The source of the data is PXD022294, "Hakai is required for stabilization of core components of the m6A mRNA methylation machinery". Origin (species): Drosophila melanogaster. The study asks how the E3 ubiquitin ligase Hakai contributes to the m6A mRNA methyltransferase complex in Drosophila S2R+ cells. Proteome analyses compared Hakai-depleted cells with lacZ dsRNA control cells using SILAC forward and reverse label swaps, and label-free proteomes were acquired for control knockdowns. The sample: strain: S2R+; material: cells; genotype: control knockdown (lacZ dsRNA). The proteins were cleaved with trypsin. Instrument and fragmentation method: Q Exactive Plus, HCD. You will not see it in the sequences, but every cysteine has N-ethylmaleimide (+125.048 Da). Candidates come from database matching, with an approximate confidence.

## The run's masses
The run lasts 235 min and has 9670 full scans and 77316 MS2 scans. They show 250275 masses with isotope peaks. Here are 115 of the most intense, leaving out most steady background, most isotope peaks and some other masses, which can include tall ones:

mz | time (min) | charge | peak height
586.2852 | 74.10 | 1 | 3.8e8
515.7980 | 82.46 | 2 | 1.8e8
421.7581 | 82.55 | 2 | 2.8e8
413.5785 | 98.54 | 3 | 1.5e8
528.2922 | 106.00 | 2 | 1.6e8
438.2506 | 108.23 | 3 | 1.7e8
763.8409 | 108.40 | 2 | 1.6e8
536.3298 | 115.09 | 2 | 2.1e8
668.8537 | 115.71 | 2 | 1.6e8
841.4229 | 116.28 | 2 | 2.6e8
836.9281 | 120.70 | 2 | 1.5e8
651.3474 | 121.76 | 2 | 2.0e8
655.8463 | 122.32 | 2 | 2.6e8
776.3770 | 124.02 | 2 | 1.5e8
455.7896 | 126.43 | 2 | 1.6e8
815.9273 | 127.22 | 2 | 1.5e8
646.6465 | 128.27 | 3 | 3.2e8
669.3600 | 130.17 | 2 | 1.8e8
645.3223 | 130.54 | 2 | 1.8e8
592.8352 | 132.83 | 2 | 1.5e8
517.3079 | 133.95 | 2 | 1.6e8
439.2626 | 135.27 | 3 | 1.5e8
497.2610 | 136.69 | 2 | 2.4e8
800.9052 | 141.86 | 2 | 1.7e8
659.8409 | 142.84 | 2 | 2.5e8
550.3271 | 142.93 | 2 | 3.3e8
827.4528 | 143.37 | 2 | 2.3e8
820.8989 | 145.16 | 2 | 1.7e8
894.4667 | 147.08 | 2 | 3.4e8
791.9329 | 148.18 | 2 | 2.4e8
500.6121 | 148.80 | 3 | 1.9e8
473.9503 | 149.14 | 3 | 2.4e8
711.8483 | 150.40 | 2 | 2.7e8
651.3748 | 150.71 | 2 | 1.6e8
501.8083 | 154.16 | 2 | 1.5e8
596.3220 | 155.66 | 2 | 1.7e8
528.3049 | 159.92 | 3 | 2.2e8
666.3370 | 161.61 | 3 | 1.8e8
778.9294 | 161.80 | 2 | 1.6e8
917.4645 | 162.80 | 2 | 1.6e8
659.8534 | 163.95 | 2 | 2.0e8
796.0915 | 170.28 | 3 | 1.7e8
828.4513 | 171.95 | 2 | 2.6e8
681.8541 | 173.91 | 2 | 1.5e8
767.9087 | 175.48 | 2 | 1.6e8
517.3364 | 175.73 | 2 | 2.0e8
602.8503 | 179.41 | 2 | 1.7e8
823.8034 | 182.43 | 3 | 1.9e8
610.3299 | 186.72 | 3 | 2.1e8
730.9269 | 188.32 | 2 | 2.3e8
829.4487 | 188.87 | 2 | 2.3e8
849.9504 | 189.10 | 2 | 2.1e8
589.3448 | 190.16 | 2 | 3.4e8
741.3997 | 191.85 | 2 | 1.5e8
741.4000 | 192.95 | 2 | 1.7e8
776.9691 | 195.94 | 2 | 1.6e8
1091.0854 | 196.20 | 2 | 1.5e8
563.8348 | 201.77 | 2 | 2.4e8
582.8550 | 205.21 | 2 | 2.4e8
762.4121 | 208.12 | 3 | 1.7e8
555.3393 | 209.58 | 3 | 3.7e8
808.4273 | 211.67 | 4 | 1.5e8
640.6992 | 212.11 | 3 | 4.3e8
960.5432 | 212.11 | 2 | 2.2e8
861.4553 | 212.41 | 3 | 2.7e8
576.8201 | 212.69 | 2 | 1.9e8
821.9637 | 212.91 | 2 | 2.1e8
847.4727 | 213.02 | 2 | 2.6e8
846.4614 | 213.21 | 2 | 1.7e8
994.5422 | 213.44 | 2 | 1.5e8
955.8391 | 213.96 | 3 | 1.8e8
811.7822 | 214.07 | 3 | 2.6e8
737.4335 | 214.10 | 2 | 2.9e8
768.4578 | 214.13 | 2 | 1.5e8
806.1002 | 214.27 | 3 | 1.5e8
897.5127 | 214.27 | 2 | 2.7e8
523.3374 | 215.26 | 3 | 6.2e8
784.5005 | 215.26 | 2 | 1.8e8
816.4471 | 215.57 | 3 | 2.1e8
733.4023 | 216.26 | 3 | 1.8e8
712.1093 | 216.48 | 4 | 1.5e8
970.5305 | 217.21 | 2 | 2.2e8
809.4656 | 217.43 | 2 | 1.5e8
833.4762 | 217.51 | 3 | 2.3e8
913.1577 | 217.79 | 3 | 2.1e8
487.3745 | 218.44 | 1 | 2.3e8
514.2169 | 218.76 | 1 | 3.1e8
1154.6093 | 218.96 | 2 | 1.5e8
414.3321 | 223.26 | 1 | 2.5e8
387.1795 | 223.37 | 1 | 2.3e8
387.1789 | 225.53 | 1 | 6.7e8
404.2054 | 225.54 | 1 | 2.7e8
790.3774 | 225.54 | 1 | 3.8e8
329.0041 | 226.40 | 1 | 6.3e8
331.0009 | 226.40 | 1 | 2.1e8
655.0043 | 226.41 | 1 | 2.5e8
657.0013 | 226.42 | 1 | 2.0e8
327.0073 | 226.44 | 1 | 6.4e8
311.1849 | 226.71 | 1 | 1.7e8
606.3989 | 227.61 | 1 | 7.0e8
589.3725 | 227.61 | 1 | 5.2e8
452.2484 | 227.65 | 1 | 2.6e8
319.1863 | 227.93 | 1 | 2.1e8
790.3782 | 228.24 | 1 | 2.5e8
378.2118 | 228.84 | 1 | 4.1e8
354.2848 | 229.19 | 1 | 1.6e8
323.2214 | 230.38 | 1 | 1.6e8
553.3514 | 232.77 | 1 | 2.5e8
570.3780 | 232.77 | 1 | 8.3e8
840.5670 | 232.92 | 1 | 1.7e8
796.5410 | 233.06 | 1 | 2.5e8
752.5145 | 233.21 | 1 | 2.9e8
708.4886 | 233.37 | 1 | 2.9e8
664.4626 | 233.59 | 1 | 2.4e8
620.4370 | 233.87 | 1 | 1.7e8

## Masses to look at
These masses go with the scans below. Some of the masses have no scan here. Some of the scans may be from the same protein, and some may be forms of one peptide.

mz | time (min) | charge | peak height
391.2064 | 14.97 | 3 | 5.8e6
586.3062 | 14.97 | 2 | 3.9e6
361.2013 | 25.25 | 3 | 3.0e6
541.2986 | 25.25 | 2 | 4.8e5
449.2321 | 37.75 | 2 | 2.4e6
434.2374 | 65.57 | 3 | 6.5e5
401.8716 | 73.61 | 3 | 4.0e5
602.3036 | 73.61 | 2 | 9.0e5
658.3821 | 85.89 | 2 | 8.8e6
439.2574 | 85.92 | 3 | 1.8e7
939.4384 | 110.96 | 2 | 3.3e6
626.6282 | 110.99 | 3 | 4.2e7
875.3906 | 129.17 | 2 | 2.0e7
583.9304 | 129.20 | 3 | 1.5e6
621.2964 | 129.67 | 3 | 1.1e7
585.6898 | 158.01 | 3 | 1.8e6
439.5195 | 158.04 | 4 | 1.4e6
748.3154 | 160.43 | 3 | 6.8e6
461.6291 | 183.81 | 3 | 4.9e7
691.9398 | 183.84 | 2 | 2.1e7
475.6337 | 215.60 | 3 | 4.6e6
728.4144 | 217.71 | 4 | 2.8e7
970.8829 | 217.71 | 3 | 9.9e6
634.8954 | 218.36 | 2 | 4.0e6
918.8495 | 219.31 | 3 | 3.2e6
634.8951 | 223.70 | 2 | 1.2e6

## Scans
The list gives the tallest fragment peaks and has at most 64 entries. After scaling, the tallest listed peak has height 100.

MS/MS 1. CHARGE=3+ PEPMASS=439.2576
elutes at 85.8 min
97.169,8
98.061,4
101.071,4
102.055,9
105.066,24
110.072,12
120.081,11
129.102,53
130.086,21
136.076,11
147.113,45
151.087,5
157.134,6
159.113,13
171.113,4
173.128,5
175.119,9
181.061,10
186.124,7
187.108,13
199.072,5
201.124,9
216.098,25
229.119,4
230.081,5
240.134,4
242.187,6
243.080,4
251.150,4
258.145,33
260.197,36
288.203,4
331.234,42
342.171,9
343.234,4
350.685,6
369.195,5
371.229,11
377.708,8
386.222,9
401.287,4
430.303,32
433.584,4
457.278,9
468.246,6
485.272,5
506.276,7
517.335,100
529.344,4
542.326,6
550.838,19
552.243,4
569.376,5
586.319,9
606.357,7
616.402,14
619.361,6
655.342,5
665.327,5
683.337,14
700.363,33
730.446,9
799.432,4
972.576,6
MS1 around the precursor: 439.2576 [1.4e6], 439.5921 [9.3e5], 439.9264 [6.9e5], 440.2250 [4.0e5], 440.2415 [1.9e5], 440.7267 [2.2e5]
Peptide call: SQKLENVSVALK
Confidence: 99%
Peaks accounted for: 101.071: imm. Q, 102.055: imm. E, 129.102: y(1)-H2O, 130.086: y(1)-NH3, 147.113: y(1), 159.113: internal VS-CO, 171.113: internal VA, 187.108: internal VS, 199.072: b(2)-NH3, 216.098: b(2), 240.134: internal SVA-H2O, 242.187: y(2)-H2O, 258.145: internal SVA, 260.197: y(2), 331.234: y(3), 342.171: b(6)-NH3^2, 350.685: b(6)^2, 371.229: internal KLE, 430.303: y(4), 433.584: precursor-NH3^3, 457.278: b(4), 485.272: internal KLEN, 517.335: y(5), 542.326: y(10)-NH3^2, 550.838: y(10)^2, 586.319: b(5), 606.357: y(11)-NH3^2, 616.402: y(6), 683.337: b(6)-NH3, 700.363: b(6), 730.446: y(7), 799.432: b(7), 972.576: y(9)

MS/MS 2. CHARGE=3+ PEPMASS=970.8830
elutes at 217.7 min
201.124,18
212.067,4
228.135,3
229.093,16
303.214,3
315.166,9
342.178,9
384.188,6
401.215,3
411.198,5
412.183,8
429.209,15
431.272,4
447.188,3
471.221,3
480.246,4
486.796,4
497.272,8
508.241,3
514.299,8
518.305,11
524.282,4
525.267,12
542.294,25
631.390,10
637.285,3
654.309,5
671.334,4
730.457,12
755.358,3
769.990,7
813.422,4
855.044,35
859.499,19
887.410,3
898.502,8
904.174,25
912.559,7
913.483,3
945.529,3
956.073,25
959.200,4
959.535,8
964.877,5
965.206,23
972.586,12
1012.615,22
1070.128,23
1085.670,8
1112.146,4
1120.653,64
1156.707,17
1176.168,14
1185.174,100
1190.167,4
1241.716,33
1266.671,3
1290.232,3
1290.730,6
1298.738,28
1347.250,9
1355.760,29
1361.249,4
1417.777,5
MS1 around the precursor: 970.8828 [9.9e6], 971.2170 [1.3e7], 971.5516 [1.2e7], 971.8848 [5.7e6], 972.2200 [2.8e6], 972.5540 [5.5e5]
Peptide call: SINNLETDLSDGLRLIALIEVLSQKR
Confidence: 99%
Peaks accounted for: 201.124: b(2), 228.135: internal IN, 229.093: internal NN, 303.214: y(2), 315.166: b(3), 342.178: internal INN, 401.215: a(4), 411.198: b(4)-H2O, 412.183: b(4)-NH3, 429.209: b(4), 431.272: y(3), 471.221: internal NNLE, 486.796: y(8)^2, 514.299: a(5), 518.305: y(4), 524.282: b(5)-H2O, 525.267: b(5)-NH3, 542.294: b(5), 631.390: y(5), 654.309: b(6)-NH3, 671.334: b(6), 730.457: y(6), 755.358: b(7)-NH3, 769.990: y(13)^2, 855.044: y(15)^2, 859.499: y(7), 887.410: b(8), 904.174: y(24)^3, 912.559: y(16)^2, 913.483: b(17)^2, 956.073: y(17)^2, 964.877: precursor-H2O^3, 965.206: precursor-NH3^3, 972.586: y(8), 1012.615: y(18)^2, 1070.128: y(19)^2, 1085.670: y(9), 1112.146: y(20)-NH3^2, 1120.653: y(20)^2, 1156.707: y(10), 1176.168: y(21)-H2O^2, 1185.174: y(21)^2, 1241.716: y(22)^2, 1290.232: y(23)-NH3^2, 1290.730: y(23)-NH3^2 iso1, 1298.738: y(23)^2, 1347.250: y(24)-NH3^2, 1355.760: y(24)^2

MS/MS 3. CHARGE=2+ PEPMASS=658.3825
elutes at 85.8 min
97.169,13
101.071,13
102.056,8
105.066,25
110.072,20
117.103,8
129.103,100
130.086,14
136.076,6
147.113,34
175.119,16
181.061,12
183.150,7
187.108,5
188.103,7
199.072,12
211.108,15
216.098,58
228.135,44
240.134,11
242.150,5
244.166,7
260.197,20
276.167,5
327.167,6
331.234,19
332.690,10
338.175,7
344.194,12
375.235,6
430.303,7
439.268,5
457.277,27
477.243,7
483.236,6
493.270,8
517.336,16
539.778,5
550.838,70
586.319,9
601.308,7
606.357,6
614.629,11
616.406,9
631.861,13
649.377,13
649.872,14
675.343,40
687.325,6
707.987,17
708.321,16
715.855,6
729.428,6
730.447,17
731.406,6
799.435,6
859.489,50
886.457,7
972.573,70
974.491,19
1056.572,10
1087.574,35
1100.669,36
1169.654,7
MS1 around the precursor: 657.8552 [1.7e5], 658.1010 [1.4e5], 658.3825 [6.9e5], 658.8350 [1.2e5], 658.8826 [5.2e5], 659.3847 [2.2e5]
The same neutral mass as scan 1, in a different charge state and at about the same time. Shared peaks include scan 1's y(2), y(3), y(4), y(5), y(6), y(7), y(9) and y(10)^2.
Peptide call: SQKLENVSVALK
Confidence: 99%
Peaks accounted for: 101.071: imm. Q, 102.056: imm. E, 129.103: y(1)-H2O, 130.086: y(1)-NH3, 147.113: y(1), 187.108: internal VS, 188.103: a(2), 199.072: b(2)-NH3, 216.098: b(2), 260.197: y(2), 327.167: b(3)-NH3, 331.234: y(3), 344.194: b(3), 430.303: y(4), 439.268: b(4)-H2O, 457.277: b(4), 493.270: b(9)^2, 517.336: y(5), 550.838: y(10)^2, 586.319: b(5), 606.357: y(11)-NH3^2, 616.406: y(6), 649.377: precursor-H2O^2, 649.872: precursor-NH3^2, 730.447: y(7), 799.435: b(7), 859.489: y(8), 886.457: b(8), 972.573: y(9), 1056.572: b(10), 1100.669: y(10), 1169.654: b(11)

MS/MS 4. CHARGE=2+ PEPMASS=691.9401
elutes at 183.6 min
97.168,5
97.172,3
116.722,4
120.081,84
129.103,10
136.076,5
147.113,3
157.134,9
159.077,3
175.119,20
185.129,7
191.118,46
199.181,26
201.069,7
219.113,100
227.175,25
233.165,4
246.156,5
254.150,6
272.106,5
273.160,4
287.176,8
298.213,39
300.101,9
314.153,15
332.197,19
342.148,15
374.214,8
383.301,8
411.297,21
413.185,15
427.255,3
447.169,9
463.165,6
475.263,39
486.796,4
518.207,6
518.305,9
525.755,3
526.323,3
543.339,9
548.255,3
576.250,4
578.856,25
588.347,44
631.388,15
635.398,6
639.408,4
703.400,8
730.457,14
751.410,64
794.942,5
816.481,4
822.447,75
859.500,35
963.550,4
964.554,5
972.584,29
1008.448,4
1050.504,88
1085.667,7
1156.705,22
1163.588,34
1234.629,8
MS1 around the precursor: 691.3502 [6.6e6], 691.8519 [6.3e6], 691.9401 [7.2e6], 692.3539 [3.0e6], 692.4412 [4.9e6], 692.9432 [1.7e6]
Relative to scan 2, the neutral mass is about 1527.76 Da lighter. Recurring here: that scan's y(4), y(5), y(6), y(7), y(8), y(8)^2, y(9) and y(10).
Peptide call: LIALIEVLSQKR
Confidence: 99%
Peaks accounted for: 175.119: y(1), 199.181: a(2), 227.175: b(2), 298.213: b(3), 383.301: a(4), 411.297: b(4), 427.255: internal ALIE, 486.796: y(8)^2, 518.305: y(4), 543.339: y(9)^2, 578.856: y(10)^2, 631.388: y(5), 635.398: y(11)^2, 730.457: y(6), 859.500: y(7), 972.584: y(8), 1085.667: y(9), 1156.705: y(10)
Likely also present: FALCAYITQAR (2+), giving 219.113: b(2), 246.156: y(2), 332.197: b(3), 374.214: y(3), 475.263: y(4), 588.347: y(5), 751.410: y(6), 822.447: y(7), 1050.504: y(8), 1163.588: y(9), 1234.629: y(10)

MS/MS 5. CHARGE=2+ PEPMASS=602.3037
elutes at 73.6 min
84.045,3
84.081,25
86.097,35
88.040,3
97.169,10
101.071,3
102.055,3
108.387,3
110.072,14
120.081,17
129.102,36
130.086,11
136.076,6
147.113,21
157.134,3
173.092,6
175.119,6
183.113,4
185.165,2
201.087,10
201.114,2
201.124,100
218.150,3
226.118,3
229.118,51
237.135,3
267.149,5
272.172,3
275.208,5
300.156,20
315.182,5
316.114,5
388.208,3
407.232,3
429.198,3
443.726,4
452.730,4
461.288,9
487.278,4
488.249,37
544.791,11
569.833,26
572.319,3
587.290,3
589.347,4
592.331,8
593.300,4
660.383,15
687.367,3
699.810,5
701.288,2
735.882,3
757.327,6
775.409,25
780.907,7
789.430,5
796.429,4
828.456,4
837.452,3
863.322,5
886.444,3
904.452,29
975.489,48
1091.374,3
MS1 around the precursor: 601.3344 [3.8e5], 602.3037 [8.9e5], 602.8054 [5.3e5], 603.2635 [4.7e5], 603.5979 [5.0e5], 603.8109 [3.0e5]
Peptide call: DLAEDAQWKK
Confidence: 99%
Peaks accounted for: 84.045: imm. E-H2O, 84.081: imm. K-NH3, 86.097: imm. L/I, 88.040: a(1), 101.071: imm. Q, 102.055: imm. E, 129.102: y(1)-H2O, 130.086: y(1)-NH3, 147.113: y(1), 173.092: internal AE-CO, 201.087: internal AE, 201.124: a(2), 229.118: b(2), 275.208: y(2), 300.156: b(3), 315.182: internal WK, 316.114: internal AED, 388.208: y(6)^2, 429.198: b(4), 443.726: y(7)-H2O^2, 452.730: y(7)^2, 461.288: y(3), 488.249: y(8)^2, 544.791: y(9)^2, 572.319: y(4)-NH3, 589.347: y(4), 593.300: precursor-H2O^2, 660.383: y(5), 775.409: y(6), 886.444: y(7)-H2O, 904.452: y(7), 975.489: y(8)

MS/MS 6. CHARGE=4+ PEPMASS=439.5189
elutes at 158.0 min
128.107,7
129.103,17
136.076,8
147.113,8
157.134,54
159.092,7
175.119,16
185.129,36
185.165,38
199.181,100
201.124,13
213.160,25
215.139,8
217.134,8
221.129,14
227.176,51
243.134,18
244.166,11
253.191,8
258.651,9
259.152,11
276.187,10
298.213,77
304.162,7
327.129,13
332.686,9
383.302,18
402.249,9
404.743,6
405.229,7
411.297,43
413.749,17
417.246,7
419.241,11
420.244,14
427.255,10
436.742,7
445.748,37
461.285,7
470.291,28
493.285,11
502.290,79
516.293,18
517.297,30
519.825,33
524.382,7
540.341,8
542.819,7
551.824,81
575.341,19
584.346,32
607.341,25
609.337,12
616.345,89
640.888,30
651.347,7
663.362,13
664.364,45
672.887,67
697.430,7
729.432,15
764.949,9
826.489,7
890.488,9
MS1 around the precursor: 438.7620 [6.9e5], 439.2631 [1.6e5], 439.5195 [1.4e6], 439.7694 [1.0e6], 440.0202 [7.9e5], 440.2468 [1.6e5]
Compared with scan 4, this peptide measures about 372.18 Da heavier. Recurring here: scan 4's b(2), b(3) and b(4). Moved by the same mass, divided by the ion's charge: that scan's y(4) to 890.488 (y(7) here), y(8)^2 to 672.887 (y(11)^2 here), y(9)^2 to 729.432 (y(12)^2 here), y(10)^2 to 764.949 (y(13)^2 here).
Peptide call: LIALIEVLSQKRM(+15.99)PK
Confidence: 99%
Peaks accounted for: 129.103: y(1)-H2O, 147.113: y(1), 157.134: internal IA-CO, 185.129: internal IA, 185.165: internal VL-CO, 199.181: a(2), 201.124: internal LS, 213.160: internal VL, 215.139: internal IE-CO, 227.176: b(2), 243.134: internal IE, 244.166: y(2), 298.213: b(3), 383.302: a(4), 411.297: b(4), 413.749: y(7)-CH4SO^2, 427.255: internal ALIE, 436.742: y(7)-H2O^2, 445.748: y(7)^2, 470.291: y(8)-CH4SO^2, 493.285: y(8)-H2O^2, 502.290: y(8)^2, 519.825: y(9)-CH4SO^2, 524.382: b(5), 542.819: y(9)-H2O^2, 551.824: y(9)^2, 584.346: y(10)-CH4SO^2, 607.341: y(10)-H2O^2, 616.345: y(10)^2, 640.888: y(11)-CH4SO^2, 672.887: y(11)^2, 697.430: y(12)-CH4SO^2, 729.432: y(12)^2, 764.949: y(13)^2, 826.489: y(7)-CH4SO, 890.488: y(7)

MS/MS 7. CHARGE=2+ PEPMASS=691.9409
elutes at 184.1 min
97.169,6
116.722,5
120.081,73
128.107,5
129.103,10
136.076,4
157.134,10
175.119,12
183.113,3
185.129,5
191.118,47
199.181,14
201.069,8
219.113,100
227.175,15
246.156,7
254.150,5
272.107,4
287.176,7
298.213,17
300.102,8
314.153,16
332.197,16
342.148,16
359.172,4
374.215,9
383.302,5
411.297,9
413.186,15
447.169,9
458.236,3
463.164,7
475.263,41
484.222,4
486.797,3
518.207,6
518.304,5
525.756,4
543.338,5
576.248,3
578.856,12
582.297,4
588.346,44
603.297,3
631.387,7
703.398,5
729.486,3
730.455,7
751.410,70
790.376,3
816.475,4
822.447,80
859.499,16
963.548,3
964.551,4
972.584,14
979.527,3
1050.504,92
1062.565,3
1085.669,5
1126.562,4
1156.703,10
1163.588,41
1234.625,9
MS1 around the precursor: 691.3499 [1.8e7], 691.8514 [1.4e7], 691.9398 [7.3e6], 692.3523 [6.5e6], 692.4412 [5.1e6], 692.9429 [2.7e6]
The same precursor as scan 4 and at about the same time. Shared peaks include that scan's y(6), y(7), y(8), y(8)^2, y(9), y(9)^2, y(10) and y(10)^2.
Peptide call: LIALIEVLSQKR
Confidence: 99%
Peaks accounted for: 175.119: y(1), 199.181: a(2), 227.175: b(2), 298.213: b(3), 383.302: a(4), 411.297: b(4), 486.797: y(8)^2, 518.304: y(4), 543.338: y(9)^2, 578.856: y(10)^2, 631.387: y(5), 730.455: y(6), 859.499: y(7), 972.584: y(8), 1085.669: y(9), 1156.703: y(10)
Likely also present: FALCAYITQAR (2+), giving 219.113: b(2), 246.156: y(2), 332.197: b(3), 374.215: y(3), 475.263: y(4), 588.346: y(5), 751.410: y(6), 822.447: y(7), 1050.504: y(8), 1163.588: y(9), 1234.625: y(10)

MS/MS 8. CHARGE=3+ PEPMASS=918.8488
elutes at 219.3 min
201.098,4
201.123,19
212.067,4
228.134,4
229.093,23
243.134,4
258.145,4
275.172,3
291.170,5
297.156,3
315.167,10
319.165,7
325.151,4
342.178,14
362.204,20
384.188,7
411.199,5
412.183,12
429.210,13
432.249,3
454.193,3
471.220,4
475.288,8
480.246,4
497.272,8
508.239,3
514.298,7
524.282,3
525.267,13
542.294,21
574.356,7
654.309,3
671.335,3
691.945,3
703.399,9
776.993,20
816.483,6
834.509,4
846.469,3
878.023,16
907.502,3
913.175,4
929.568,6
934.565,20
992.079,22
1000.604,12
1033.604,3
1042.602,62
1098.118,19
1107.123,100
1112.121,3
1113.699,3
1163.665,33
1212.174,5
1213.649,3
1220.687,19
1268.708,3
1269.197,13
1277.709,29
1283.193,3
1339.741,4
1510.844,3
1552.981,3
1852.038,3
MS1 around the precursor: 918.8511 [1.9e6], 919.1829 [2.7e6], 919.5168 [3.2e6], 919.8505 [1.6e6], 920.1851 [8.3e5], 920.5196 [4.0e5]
Relative to scan 2, the neutral mass is about 156.10 Da lighter. The peaks in common include that scan's b(2), b(3), b(4), b(5) and b(6). Shifted by that mass: scan 2's y(3) to 275.172 (y(2) here), y(4) to 362.204 (y(3) here), y(5) to 475.288 (y(4) here), y(6) to 574.356 (y(5) here), y(7) to 703.399 (y(6) here).
Peptide call: SINNLETDLSDGLRLIALIEVLSQK
Confidence: 99%
Peaks accounted for: 201.098: internal NN-CO, 201.123: b(2), 228.134: internal IN, 229.093: internal NN, 243.134: internal LE, 258.145: y(2)-NH3, 275.172: y(2), 297.156: b(3)-H2O, 315.167: b(3), 342.178: internal INN, 362.204: y(3), 411.199: b(4)-H2O, 412.183: b(4)-NH3, 429.210: b(4), 471.220: internal NNLE, 475.288: y(4), 514.298: a(5), 524.282: b(5)-H2O, 525.267: b(5)-NH3, 542.294: b(5), 574.356: y(5), 654.309: b(6)-NH3, 671.335: b(6), 691.945: y(12)^2, 703.399: y(6), 776.993: y(14)^2, 816.483: y(7), 834.509: y(15)^2, 878.023: y(16)^2, 913.175: precursor-NH3^3, 929.568: y(8), 934.565: y(17)^2, 992.079: y(18)^2, 1000.604: y(9), 1033.604: y(19)-H2O^2, 1042.602: y(19)^2, 1098.118: y(20)-H2O^2, 1107.123: y(20)^2, 1113.699: y(10), 1163.665: y(21)^2, 1212.174: y(22)-NH3^2, 1220.687: y(22)^2, 1268.708: y(23)-H2O^2, 1269.197: y(23)-NH3^2, 1277.709: y(23)^2, 1552.981: y(14)

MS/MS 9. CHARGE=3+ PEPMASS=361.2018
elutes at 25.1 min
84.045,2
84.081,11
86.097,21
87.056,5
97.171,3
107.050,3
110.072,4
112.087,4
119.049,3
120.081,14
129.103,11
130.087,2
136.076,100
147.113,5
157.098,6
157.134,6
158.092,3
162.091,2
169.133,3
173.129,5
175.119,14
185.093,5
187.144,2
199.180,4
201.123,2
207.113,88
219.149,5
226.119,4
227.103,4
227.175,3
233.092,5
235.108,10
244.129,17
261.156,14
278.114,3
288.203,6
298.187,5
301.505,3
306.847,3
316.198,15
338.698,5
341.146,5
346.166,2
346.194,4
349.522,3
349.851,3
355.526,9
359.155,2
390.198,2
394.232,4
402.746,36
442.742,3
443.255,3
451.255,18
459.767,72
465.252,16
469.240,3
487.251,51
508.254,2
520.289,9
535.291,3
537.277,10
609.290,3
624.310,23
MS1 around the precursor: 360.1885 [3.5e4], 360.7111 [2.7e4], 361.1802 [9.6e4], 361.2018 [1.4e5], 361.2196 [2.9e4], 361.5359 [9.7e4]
Peptide call: YNKRPTFR
Confidence: 99%
Peaks accounted for: 84.081: imm. K-NH3, 87.056: imm. N, 112.087: imm. R-NH3, 120.081: imm. F, 136.076: imm. Y, 158.092: y(1)-NH3, 175.119: y(1), 278.114: b(2), 306.847: y(7)^3, 338.698: y(5)^2, 355.526: precursor-NH3^3, 394.232: y(6)-NH3^2, 402.746: y(6)^2, 451.255: y(7)-NH3^2, 459.767: y(7)^2, 520.289: y(4)

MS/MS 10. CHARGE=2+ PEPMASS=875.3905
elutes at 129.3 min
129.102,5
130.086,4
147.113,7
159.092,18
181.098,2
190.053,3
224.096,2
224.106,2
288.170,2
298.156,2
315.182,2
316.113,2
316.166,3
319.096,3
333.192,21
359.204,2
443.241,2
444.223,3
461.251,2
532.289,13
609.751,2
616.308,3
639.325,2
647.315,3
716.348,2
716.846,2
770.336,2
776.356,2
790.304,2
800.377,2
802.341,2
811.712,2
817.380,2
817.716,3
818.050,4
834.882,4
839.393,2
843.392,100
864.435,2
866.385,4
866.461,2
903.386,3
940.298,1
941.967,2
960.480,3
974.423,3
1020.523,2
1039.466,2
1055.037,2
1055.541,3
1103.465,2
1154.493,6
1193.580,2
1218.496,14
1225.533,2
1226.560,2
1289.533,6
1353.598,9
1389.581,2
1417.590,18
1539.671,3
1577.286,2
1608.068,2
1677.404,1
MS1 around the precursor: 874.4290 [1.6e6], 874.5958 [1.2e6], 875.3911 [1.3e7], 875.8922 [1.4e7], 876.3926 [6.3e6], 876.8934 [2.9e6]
Peptide call: (+42.01)-M(+15.99)EAERDLAEDAQWK
Confidence: 99%
Peaks accounted for: 129.102: y(1)-H2O, 130.086: y(1)-NH3, 147.113: y(1), 159.092: imm. W, 190.053: b(1), 315.182: y(2)-H2O, 316.113: internal AED, 316.166: y(2)-NH3, 319.096: b(2), 333.192: y(2), 443.241: y(3)-H2O, 444.223: y(3)-NH3, 461.251: y(3), 532.289: y(4), 609.751: b(10)^2, 616.308: y(10)^2, 647.315: y(5), 716.348: y(12)^2, 716.846: y(12)^2 iso1, 776.356: y(6), 790.304: b(6), 802.341: b(13)^2, 839.393: b(7)-CH4SO, 843.392: precursor-CH4SO^2, 866.385: precursor-H2O^2, 903.386: b(7), 960.480: y(8), 974.423: b(8), 1039.466: b(9)-CH4SO, 1103.465: b(9), 1154.493: b(10)-CH4SO, 1218.496: b(10), 1225.533: b(11)-CH4SO, 1289.533: b(11), 1353.598: b(12)-CH4SO, 1417.590: b(12), 1539.671: b(13)-CH4SO

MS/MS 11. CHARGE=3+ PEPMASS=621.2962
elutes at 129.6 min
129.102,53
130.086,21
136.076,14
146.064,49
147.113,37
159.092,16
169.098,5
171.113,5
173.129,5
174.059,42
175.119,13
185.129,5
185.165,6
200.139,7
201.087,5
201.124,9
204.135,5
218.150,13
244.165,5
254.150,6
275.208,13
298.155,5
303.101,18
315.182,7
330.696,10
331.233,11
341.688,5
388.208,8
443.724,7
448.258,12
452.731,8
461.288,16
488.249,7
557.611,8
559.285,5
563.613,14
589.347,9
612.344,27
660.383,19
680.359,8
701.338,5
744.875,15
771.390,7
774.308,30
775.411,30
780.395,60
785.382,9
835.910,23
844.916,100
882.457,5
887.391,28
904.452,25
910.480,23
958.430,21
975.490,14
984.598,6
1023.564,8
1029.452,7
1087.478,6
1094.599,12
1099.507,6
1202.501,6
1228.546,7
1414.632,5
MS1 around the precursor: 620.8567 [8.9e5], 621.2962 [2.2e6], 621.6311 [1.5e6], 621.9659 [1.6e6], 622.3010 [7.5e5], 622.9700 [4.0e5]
Against scan 5, this peptide measures about 658.27 Da heavier. Shared peaks include scan 5's y(4), y(5), y(6), y(6)^2, y(7), y(7)^2, y(8) and y(8)^2. Moved by the same mass: that scan's b(2) to 887.391 (b(7) here), b(3) to 958.430 (b(8) here), b(4) to 1087.478 (b(9) here).
Peptide call: (+42.01)-MEAERDLAEDAQWKK
Confidence: 99%
Peaks accounted for: 129.102: y(1)-H2O, 130.086: y(1)-NH3, 146.064: a(1), 147.113: y(1), 159.092: imm. W, 174.059: b(1), 185.129: internal LA, 201.087: internal EA, 275.208: y(2), 303.101: b(2), 315.182: internal WK, 330.696: y(5)^2, 388.208: y(6)^2, 443.724: y(7)-H2O^2, 452.731: y(7)^2, 461.288: y(3), 488.249: y(8)^2, 563.613: y(14)^3, 589.347: y(4), 660.383: y(5), 680.359: y(11)^2, 744.875: y(12)^2, 771.390: y(13)-H2O^2, 774.308: b(6), 775.411: y(6), 780.395: y(13)^2, 835.910: y(14)-H2O^2, 844.916: y(14)^2, 887.391: b(7), 904.452: y(7), 958.430: b(8), 975.490: y(8), 1087.478: b(9), 1202.501: b(10)

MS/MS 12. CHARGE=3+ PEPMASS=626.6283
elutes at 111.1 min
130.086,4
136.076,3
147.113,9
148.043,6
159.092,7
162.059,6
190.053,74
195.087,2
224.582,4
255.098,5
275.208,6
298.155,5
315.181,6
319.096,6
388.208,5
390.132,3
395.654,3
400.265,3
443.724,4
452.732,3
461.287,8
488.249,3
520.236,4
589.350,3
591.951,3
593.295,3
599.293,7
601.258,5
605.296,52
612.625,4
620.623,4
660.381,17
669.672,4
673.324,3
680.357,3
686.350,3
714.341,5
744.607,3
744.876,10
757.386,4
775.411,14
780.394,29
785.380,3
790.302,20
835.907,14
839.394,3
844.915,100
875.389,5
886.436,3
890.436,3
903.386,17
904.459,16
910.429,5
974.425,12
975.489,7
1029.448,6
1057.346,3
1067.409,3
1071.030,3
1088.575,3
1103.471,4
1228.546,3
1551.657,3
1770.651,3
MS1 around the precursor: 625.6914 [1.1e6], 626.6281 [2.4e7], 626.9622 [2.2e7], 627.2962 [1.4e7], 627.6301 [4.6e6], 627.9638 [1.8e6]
Relative to scan 11, the neutral mass is about 16.00 Da heavier. Recurring here: scan 11's y(7), y(7)^2, y(8), y(8)^2, y(11)^2, y(12)^2, y(13)^2 and y(14)^2. Moved by the same mass: scan 11's b(1) to 190.053, b(2) to 319.096, b(6) to 790.302, b(7) to 903.386, b(8) to 974.425.
Peptide call: (+42.01)-M(+15.99)EAERDLAEDAQWKK
Confidence: 99%
Peaks accounted for: 130.086: y(1)-NH3, 147.113: y(1), 159.092: imm. W, 162.059: a(1), 190.053: b(1), 255.098: b(2)-CH4SO, 275.208: y(2), 315.181: internal WK, 319.096: b(2), 388.208: y(6)^2, 390.132: b(3), 395.654: b(6)^2, 443.724: y(7)-H2O^2, 452.732: y(7)^2, 461.287: y(3), 488.249: y(8)^2, 589.350: y(4), 593.295: y(10)-H2O^2, 605.296: precursor-CH4SO^3, 620.623: precursor-H2O^3, 660.381: y(5), 680.357: y(11)^2, 744.876: y(12)^2, 775.411: y(6), 780.394: y(13)^2, 790.302: b(6), 835.907: y(14)-H2O^2, 839.394: b(7)-CH4SO, 844.915: y(14)^2, 875.389: a(7), 886.436: y(7)-H2O, 903.386: b(7), 904.459: y(7), 910.429: b(8)-CH4SO, 974.425: b(8), 975.489: y(8), 1088.575: y(9), 1103.471: b(9)

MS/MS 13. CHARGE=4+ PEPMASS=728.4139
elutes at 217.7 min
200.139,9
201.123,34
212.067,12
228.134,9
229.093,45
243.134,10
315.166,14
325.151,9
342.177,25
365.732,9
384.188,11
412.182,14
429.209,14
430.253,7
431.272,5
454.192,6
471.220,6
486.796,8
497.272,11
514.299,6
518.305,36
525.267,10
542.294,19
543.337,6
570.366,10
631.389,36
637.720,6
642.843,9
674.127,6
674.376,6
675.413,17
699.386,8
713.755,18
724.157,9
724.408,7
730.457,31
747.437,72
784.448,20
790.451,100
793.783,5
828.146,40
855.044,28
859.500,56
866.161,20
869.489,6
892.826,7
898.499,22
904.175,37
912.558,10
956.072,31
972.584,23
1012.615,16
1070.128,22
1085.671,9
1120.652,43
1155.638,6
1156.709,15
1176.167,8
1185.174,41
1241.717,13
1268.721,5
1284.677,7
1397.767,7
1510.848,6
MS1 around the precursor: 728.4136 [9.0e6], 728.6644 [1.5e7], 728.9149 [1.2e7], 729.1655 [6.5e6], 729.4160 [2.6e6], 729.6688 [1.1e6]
The same neutral mass as scan 2, in a different charge state and at about the same time. Shared peaks include scan 2's y(16)^2, y(17)^2, y(18)^2, y(19)^2, y(20)^2, y(21)^2, y(22)^2 and y(24)^3.
Peptide call: SINNLETDLSDGLRLIALIEVLSQKR
Confidence: 99%
Peaks accounted for: 200.139: internal IN-CO, 201.123: b(2), 228.134: internal IN, 229.093: internal NN, 243.134: internal LE, 315.166: b(3), 342.177: internal INN, 365.732: y(6)^2, 412.182: b(4)-NH3, 429.209: b(4), 430.253: y(7)^2, 431.272: y(3), 471.220: internal NNLE, 486.796: y(8)^2, 514.299: a(5), 518.305: y(4), 525.267: b(5)-NH3, 542.294: b(5), 543.337: y(9)^2, 570.366: y(15)^3, 631.389: y(5), 637.720: y(17)^3, 675.413: y(18)^3, 713.755: y(19)^3, 724.157: precursor-NH3^4, 724.408: precursor-NH3^4 iso1, 730.457: y(6), 747.437: y(20)^3, 790.451: y(21)^3, 828.146: y(22)^3, 855.044: y(15)^2, 859.500: y(7), 866.161: y(23)^3, 904.175: y(24)^3, 912.558: y(16)^2, 956.072: y(17)^2, 972.584: y(8), 1012.615: y(18)^2, 1070.128: y(19)^2, 1085.671: y(9), 1120.652: y(20)^2, 1156.709: y(10), 1176.167: y(21)-H2O^2, 1185.174: y(21)^2, 1241.717: y(22)^2

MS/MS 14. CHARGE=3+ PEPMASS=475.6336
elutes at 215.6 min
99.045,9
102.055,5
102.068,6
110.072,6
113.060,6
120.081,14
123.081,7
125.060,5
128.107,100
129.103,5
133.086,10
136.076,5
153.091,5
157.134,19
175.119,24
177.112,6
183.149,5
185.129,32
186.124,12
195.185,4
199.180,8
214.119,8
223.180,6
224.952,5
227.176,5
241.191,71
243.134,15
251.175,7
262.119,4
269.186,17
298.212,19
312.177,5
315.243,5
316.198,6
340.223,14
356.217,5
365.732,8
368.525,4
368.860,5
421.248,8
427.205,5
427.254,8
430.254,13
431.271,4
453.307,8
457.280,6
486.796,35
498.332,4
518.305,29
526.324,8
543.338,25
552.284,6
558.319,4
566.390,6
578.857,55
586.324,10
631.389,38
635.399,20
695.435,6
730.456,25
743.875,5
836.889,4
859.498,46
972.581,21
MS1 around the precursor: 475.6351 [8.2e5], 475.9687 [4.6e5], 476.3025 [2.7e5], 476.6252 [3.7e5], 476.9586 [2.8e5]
Against scan 7, the neutral mass is about 42.01 Da heavier. Recurring here: that scan's y(4), y(5), y(6), y(7), y(8), y(8)^2, y(9)^2 and y(10)^2. Moved by the same mass: that scan's b(2) to 269.186, b(3) to 340.223, b(4) to 453.307.
Peptide call: (+42.01)-LIALIEVLSQKR
Confidence: 80%
Peaks accounted for: 102.055: imm. E, 128.107: a(1), 157.134: internal IA-CO, 175.119: y(1), 185.129: internal IA, 199.180: internal LI-CO, 227.176: internal LI, 241.191: a(2), 243.134: internal IE, 251.175: b(2)-H2O, 269.186: b(2), 298.212: internal IAL, 316.198: y(5)^2, 340.223: b(3), 356.217: internal LIE, 365.732: y(6)^2, 421.248: y(7)-H2O^2, 427.254: internal ALIE, 430.254: y(7)^2, 431.271: y(3), 453.307: b(4), 457.280: internal LSQK, 486.796: y(8)^2, 518.305: y(4), 543.338: y(9)^2, 566.390: b(5), 578.857: y(10)^2, 631.389: y(5), 635.399: y(11)^2, 695.435: b(6), 730.456: y(6), 859.498: y(7), 972.581: y(8)

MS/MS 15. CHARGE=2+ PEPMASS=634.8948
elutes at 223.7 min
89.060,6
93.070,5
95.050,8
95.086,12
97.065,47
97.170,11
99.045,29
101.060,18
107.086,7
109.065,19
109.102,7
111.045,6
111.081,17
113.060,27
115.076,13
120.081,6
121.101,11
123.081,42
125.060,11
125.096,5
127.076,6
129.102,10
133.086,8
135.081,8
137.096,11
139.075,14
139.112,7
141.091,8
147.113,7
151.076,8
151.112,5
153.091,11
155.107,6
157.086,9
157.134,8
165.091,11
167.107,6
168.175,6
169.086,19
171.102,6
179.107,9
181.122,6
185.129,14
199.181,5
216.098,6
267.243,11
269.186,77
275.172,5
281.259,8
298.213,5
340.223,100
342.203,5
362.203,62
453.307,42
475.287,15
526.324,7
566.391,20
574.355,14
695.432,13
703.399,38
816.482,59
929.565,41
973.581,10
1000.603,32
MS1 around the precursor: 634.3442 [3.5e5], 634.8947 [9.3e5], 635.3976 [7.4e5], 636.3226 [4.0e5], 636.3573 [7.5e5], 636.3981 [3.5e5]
Against scan 8, the neutral mass is about 1485.75 Da lighter. The peaks in common include scan 8's y(2), y(3), y(4), y(5), y(6), y(7), y(8) and y(9).
Peptide call: (+42.01)-LIALIEVLSQK
Confidence: 90%
Peaks accounted for: 129.102: y(1)-H2O, 147.113: y(1), 157.134: internal IA-CO, 185.129: internal IA, 216.098: internal SQ, 269.186: b(2), 275.172: y(2), 298.213: internal IAL, 340.223: b(3), 342.203: internal IEV, 362.203: y(3), 453.307: b(4), 475.287: y(4), 566.391: b(5), 574.355: y(5), 695.432: b(6), 703.399: y(6), 816.482: y(7), 929.565: y(8), 1000.603: y(9)

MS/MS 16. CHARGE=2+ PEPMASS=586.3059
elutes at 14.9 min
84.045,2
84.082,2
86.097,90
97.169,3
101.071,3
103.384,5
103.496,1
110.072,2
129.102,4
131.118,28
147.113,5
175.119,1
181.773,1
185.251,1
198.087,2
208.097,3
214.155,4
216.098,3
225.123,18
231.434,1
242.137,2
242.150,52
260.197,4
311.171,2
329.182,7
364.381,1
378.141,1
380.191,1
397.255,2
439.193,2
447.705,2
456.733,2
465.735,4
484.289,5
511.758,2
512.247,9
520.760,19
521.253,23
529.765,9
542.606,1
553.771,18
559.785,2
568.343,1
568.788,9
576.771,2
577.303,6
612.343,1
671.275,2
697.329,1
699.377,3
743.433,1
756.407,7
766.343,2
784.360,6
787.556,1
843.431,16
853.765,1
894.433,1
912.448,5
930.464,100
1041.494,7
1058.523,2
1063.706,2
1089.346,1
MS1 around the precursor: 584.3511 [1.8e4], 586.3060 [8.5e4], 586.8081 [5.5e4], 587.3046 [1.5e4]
Peptide call: IQSSGSQSHLK
Confidence: 99%
Peaks accounted for: 84.045: imm. Q-NH3, 84.082: imm. K-NH3, 86.097: imm. L/I, 101.071: imm. Q, 110.072: imm. H, 129.102: y(1)-H2O, 147.113: y(1), 198.087: internal QS-H2O, 214.155: a(2), 216.098: internal QS, 225.123: b(2)-NH3, 242.150: b(2), 260.197: y(2), 311.171: b(3)-H2O, 329.182: b(3), 397.255: y(3), 447.705: b(9)-H2O^2, 456.733: y(9)-H2O^2, 465.735: y(9)^2, 484.289: y(4), 520.760: y(10)-H2O^2, 521.253: y(10)-NH3^2, 529.765: y(10)^2, 577.303: precursor-H2O^2, 612.343: y(5), 699.377: y(6), 756.407: y(7), 843.431: y(8), 912.448: y(9)-H2O, 930.464: y(9), 1041.494: y(10)-NH3, 1058.523: y(10)

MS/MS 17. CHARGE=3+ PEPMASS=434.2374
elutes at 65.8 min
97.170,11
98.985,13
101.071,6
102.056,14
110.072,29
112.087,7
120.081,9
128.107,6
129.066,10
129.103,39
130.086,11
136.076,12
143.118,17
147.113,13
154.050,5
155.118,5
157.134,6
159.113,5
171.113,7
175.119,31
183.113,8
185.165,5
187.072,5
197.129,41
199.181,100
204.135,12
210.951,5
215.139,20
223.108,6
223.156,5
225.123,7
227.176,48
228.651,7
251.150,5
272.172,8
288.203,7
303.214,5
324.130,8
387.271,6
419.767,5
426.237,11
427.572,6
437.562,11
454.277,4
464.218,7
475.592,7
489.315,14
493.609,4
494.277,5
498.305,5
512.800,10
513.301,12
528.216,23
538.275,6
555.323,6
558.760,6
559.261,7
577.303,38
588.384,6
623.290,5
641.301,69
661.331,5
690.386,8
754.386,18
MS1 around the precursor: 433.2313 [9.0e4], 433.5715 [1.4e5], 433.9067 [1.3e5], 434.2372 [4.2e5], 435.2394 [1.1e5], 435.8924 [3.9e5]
Peptide call: EFGEHLVSVKR
Confidence: 90%
Peaks accounted for: 102.056: a(1), 110.072: imm. H, 112.087: imm. R-NH3, 120.081: imm. F, 175.119: y(1), 303.214: y(2), 419.767: y(7)^2, 489.315: y(4), 512.800: y(9)^2, 513.301: y(9)^2 iso1, 588.384: y(5)

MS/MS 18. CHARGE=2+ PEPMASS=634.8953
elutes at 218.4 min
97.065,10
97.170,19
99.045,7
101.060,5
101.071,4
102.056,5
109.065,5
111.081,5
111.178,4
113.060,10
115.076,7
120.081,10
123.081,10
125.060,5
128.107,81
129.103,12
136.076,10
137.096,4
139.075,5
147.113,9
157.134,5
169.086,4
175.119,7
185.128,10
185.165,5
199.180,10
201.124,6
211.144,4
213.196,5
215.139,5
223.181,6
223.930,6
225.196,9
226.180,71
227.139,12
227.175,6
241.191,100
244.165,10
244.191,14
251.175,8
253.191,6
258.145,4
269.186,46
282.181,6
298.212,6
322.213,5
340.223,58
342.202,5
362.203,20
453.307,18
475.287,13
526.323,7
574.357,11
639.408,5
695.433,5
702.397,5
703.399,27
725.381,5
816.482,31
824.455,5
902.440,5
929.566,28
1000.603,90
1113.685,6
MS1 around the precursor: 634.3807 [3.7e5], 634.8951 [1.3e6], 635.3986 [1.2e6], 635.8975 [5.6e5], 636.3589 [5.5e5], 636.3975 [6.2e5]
Same precursor as scan 15, but 5 min earlier. The peaks in common include scan 15's y(1), y(3), y(4), y(5), y(6), y(7), y(8) and y(9).
Peptide call: (+42.01)-LIALIEVLSQK
Confidence: 75%
Peaks accounted for: 101.071: imm. Q, 102.056: imm. E, 128.107: a(1), 129.103: y(1)-H2O, 147.113: y(1), 157.134: internal IA-CO, 185.128: internal IA, 199.180: internal LI-CO, 201.124: internal LS, 227.175: internal LI, 241.191: a(2), 251.175: b(2)-H2O, 258.145: y(2)-NH3, 269.186: b(2), 298.212: internal IAL, 322.213: b(3)-H2O, 340.223: b(3), 342.202: internal IEV, 362.203: y(3), 453.307: b(4), 475.287: y(4), 574.357: y(5), 695.433: b(6), 703.399: y(6), 816.482: y(7), 929.566: y(8), 1000.603: y(9), 1113.685: y(10)

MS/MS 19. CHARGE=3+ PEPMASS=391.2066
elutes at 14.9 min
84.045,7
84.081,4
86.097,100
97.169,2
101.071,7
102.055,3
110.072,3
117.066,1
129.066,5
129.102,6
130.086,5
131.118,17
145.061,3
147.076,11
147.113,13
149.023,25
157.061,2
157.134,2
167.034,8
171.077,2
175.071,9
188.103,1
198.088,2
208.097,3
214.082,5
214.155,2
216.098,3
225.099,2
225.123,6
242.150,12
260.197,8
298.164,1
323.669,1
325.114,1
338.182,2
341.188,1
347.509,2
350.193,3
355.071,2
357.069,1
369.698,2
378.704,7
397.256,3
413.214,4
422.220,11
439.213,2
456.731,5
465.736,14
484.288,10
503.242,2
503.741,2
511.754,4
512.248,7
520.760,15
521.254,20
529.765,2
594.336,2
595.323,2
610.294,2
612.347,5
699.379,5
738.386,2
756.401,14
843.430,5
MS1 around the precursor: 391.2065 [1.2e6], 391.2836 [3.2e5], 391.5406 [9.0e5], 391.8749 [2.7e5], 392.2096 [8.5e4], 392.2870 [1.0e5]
Same neutral mass as scan 16, at another charge and at about the same time. Recurring here: that scan's y(3), y(4), y(5), y(6), y(7), y(8), y(9)^2 and y(10)^2.
Peptide call: IQSSGSQSHLK
Confidence: 99%
Peaks accounted for: 84.045: imm. Q-NH3, 84.081: imm. K-NH3, 86.097: imm. L/I, 101.071: imm. Q, 110.072: imm. H, 117.066: internal SG-CO, 129.102: y(1)-H2O, 130.086: y(1)-NH3, 145.061: internal SG, 147.076: internal SS-CO, 147.113: y(1), 157.061: internal SS-H2O, 175.071: internal SS, 188.103: internal QS-CO, 198.088: internal QS-H2O, 214.155: a(2), 216.098: internal QS, 225.099: internal SH, 225.123: b(2)-NH3, 242.150: b(2), 260.197: y(2), 298.164: y(5)-NH3^2, 338.182: internal SHL, 341.188: y(6)-H2O^2, 350.193: y(6)^2, 369.698: y(7)-H2O^2, 378.704: y(7)^2, 397.256: y(3), 413.214: y(8)-H2O^2, 422.220: y(8)^2, 456.731: y(9)-H2O^2, 465.736: y(9)^2, 484.288: y(4), 520.760: y(10)-H2O^2, 521.254: y(10)-NH3^2, 529.765: y(10)^2, 594.336: y(5)-H2O, 595.323: y(5)-NH3, 612.347: y(5), 699.379: y(6), 738.386: y(7)-H2O, 756.401: y(7), 843.430: y(8)

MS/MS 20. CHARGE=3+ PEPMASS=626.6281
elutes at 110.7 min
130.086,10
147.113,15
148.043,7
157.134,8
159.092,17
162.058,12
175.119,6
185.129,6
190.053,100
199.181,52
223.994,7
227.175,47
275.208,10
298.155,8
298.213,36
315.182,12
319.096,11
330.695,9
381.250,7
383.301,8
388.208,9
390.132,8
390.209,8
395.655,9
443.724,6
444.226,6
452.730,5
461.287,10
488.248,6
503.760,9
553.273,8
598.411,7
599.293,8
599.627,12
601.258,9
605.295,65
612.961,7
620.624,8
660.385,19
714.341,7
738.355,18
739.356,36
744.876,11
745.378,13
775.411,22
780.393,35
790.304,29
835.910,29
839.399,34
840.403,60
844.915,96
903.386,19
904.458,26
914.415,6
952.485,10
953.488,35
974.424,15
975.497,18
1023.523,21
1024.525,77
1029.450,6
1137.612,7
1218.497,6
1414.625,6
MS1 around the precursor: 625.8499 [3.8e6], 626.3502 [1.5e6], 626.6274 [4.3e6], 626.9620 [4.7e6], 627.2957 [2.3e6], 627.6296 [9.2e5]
Same precursor as scan 12 and at about the same time. Shared peaks include scan 12's y(6)^2, y(7), y(7)^2, y(8), y(8)^2, y(12)^2, y(13)^2 and y(14)^2.
Peptide call: (+42.01)-M(+15.99)EAERDLAEDAQWKK
Confidence: 99%
Peaks accounted for: 130.086: y(1)-NH3, 147.113: y(1), 157.134: internal LA-CO, 159.092: imm. W, 162.058: a(1), 185.129: internal LA, 190.053: b(1), 275.208: y(2), 315.182: internal WK, 319.096: b(2), 330.695: y(5)^2, 388.208: y(6)^2, 390.132: b(3), 395.655: b(6)^2, 443.724: y(7)-H2O^2, 444.226: y(7)-H2O^2 iso1, 452.730: y(7)^2, 461.287: y(3), 488.248: y(8)^2, 605.295: precursor-CH4SO^3, 620.624: precursor-H2O^3, 660.385: y(5), 744.876: y(12)^2, 745.378: y(12)^2 iso1, 775.411: y(6), 780.393: y(13)^2, 790.304: b(6), 835.910: y(14)-H2O^2, 844.915: y(14)^2, 903.386: b(7), 904.458: y(7), 974.424: b(8), 975.497: y(8), 1218.497: b(10)
Likely also present: ILALTGQYGTGR (2+), giving 175.119: y(1), 227.175: b(2), 298.213: b(3), 390.209: y(4), 553.273: y(5), 738.355: y(7), 839.399: y(8), 952.485: y(9), 1023.523: y(10)

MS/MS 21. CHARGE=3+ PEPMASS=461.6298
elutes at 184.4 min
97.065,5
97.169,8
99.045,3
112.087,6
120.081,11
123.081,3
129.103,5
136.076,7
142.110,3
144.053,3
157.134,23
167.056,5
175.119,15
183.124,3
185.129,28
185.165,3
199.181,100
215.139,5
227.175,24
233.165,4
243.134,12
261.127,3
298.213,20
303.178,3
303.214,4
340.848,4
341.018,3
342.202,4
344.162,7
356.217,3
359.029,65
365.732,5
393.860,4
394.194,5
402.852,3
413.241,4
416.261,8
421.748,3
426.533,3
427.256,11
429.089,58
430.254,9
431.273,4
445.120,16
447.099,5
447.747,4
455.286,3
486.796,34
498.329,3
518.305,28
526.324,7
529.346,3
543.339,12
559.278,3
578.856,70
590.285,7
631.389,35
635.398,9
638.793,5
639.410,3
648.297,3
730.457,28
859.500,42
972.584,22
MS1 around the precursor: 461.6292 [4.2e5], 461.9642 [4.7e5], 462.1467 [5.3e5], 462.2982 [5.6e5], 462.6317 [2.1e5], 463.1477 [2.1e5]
Same neutral mass as scan 7, in a different charge state and at about the same time. The peaks in common include that scan's y(4), y(5), y(6), y(7), y(8), y(8)^2, y(9)^2 and y(10)^2.
Peptide call: LIALIEVLSQKR
Confidence: 99%
Peaks accounted for: 112.087: imm. R-NH3, 157.134: internal IA-CO, 175.119: y(1), 185.129: internal IA, 199.181: a(2), 215.139: internal IE-CO, 227.175: b(2), 243.134: internal IE, 298.213: b(3), 303.214: y(2), 342.202: internal IEV, 356.217: internal LIE, 365.732: y(6)^2, 427.256: internal ALIE, 430.254: y(7)^2, 431.273: y(3), 455.286: internal LIEV, 486.796: y(8)^2, 518.305: y(4), 543.339: y(9)^2, 578.856: y(10)^2, 631.389: y(5), 635.398: y(11)^2, 730.457: y(6), 859.500: y(7), 972.584: y(8)

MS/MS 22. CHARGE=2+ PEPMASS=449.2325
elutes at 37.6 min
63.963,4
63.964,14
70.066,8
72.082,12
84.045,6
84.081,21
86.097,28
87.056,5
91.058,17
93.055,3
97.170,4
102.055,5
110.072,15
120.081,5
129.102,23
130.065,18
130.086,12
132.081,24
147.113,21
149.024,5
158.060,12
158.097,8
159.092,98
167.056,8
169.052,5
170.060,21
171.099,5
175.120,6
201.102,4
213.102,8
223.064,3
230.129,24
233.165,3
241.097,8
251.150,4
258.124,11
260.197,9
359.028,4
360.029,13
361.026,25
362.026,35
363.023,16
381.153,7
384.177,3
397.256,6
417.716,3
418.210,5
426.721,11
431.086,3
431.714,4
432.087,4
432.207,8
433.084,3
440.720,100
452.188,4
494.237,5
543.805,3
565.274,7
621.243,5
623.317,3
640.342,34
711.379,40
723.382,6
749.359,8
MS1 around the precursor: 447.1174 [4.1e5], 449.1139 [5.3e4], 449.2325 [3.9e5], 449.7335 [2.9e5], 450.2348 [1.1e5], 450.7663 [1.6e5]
Peptide call: WANEHLK
Confidence: 99%
Peaks accounted for: 84.045: imm. E-H2O, 84.081: imm. K-NH3, 86.097: imm. L/I, 87.056: imm. N, 102.055: imm. E, 110.072: imm. H, 129.102: y(1)-H2O, 130.086: y(1)-NH3, 147.113: y(1), 159.092: imm. W, 230.129: a(2), 251.150: internal HL, 258.124: b(2), 260.197: y(2), 381.153: internal NEH, 397.256: y(3), 440.720: precursor-NH3^2, 452.188: internal ANEH, 494.237: internal NEHL, 621.243: b(5)-NH3, 623.317: y(5)-NH3, 640.342: y(5), 711.379: y(6)

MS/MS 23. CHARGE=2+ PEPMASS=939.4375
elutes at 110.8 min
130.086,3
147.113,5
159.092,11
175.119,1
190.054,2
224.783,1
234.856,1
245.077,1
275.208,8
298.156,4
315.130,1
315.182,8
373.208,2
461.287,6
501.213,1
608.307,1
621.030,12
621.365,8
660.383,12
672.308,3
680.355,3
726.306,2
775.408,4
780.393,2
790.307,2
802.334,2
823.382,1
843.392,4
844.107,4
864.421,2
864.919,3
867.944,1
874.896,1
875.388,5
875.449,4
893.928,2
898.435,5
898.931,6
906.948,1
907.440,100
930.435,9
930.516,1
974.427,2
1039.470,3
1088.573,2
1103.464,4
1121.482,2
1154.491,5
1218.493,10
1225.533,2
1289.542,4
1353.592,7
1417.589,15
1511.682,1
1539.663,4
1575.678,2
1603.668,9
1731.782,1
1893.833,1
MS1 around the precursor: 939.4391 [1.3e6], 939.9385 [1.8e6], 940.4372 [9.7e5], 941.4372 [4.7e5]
Same neutral mass as scan 20, in a different charge state and at about the same time. Recurring here: scan 20's b(8), b(10), y(1), y(2), y(3), y(5), y(6) and y(13)^2.
Peptide call: (+42.01)-M(+15.99)EAERDLAEDAQWKK
Confidence: 99%
Peaks accounted for: 130.086: y(1)-NH3, 147.113: y(1), 159.092: imm. W, 190.054: b(1), 275.208: y(2), 315.130: internal DAQ, 461.287: y(3), 501.213: internal DAQW, 660.383: y(5), 680.355: y(11)^2, 726.306: b(6)-CH4SO, 775.408: y(6), 780.393: y(13)^2, 790.307: b(6), 802.334: b(13)^2, 907.440: precursor-CH4SO^2, 930.435: precursor-H2O^2, 974.427: b(8), 1039.470: b(9)-CH4SO, 1088.573: y(9), 1103.464: b(9), 1154.491: b(10)-CH4SO, 1218.493: b(10), 1225.533: b(11)-CH4SO, 1289.542: b(11), 1353.592: b(12)-CH4SO, 1417.589: b(12), 1539.663: b(13)-CH4SO, 1575.678: a(13), 1603.668: b(13)

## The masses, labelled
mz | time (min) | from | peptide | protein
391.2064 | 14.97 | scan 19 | IQSSGSQSHLK | a variant or close relative of cher
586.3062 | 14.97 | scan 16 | IQSSGSQSHLK | a variant or close relative of cher
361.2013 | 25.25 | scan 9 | YNKRPTFR | cher
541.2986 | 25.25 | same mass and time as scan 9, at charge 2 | YNKRPTFR | cher
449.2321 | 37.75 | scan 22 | WANEHLK | cher
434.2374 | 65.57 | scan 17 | EFGEHLVSVKR | a variant or close relative of cher
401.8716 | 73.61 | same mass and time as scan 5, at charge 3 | DLAEDAQWKK | cher
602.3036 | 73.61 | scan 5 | DLAEDAQWKK | cher
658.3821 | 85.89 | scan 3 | SQKLENVSVALK | cher
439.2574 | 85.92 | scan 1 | SQKLENVSVALK | cher
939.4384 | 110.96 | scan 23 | (+42.01)-M(+15.99)EAERDLAEDAQWKK | cher
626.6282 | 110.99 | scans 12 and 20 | (+42.01)-M(+15.99)EAERDLAEDAQWKK | cher
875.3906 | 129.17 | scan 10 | (+42.01)-M(+15.99)EAERDLAEDAQWK | cher
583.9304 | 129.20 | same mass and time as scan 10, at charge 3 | (+42.01)-M(+15.99)EAERDLAEDAQWK | cher
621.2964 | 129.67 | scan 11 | (+42.01)-MEAERDLAEDAQWKK | cher
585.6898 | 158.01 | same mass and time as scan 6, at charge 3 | LIALIEVLSQKRM(+15.99)PK | cher
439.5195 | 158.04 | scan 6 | LIALIEVLSQKRM(+15.99)PK | cher
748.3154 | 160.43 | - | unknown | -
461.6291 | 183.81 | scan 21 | LIALIEVLSQKR | cher
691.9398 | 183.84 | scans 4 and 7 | LIALIEVLSQKR | cher
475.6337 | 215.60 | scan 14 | (+42.01)-LIALIEVLSQKR (uncertain) | cher, if the peptide is right
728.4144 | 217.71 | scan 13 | SINNLETDLSDGLRLIALIEVLSQKR | cher
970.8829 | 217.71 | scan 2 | SINNLETDLSDGLRLIALIEVLSQKR | cher
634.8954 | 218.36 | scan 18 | (+42.01)-LIALIEVLSQK (uncertain) | cher, if the peptide is right
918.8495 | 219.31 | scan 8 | SINNLETDLSDGLRLIALIEVLSQK | cher
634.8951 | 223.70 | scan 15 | (+42.01)-LIALIEVLSQK | cher

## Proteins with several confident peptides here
- Scans 1, 2, 3, 4, 5, 6, 7, 8, 9, 10, 11, 12, 13, 15, 16, 17, 19, 20, 21, 22 and 23: 13 peptides of Filamin-A (cher, Q9VEN1) or of its close relatives. Scans 14 and 18 may belong here too.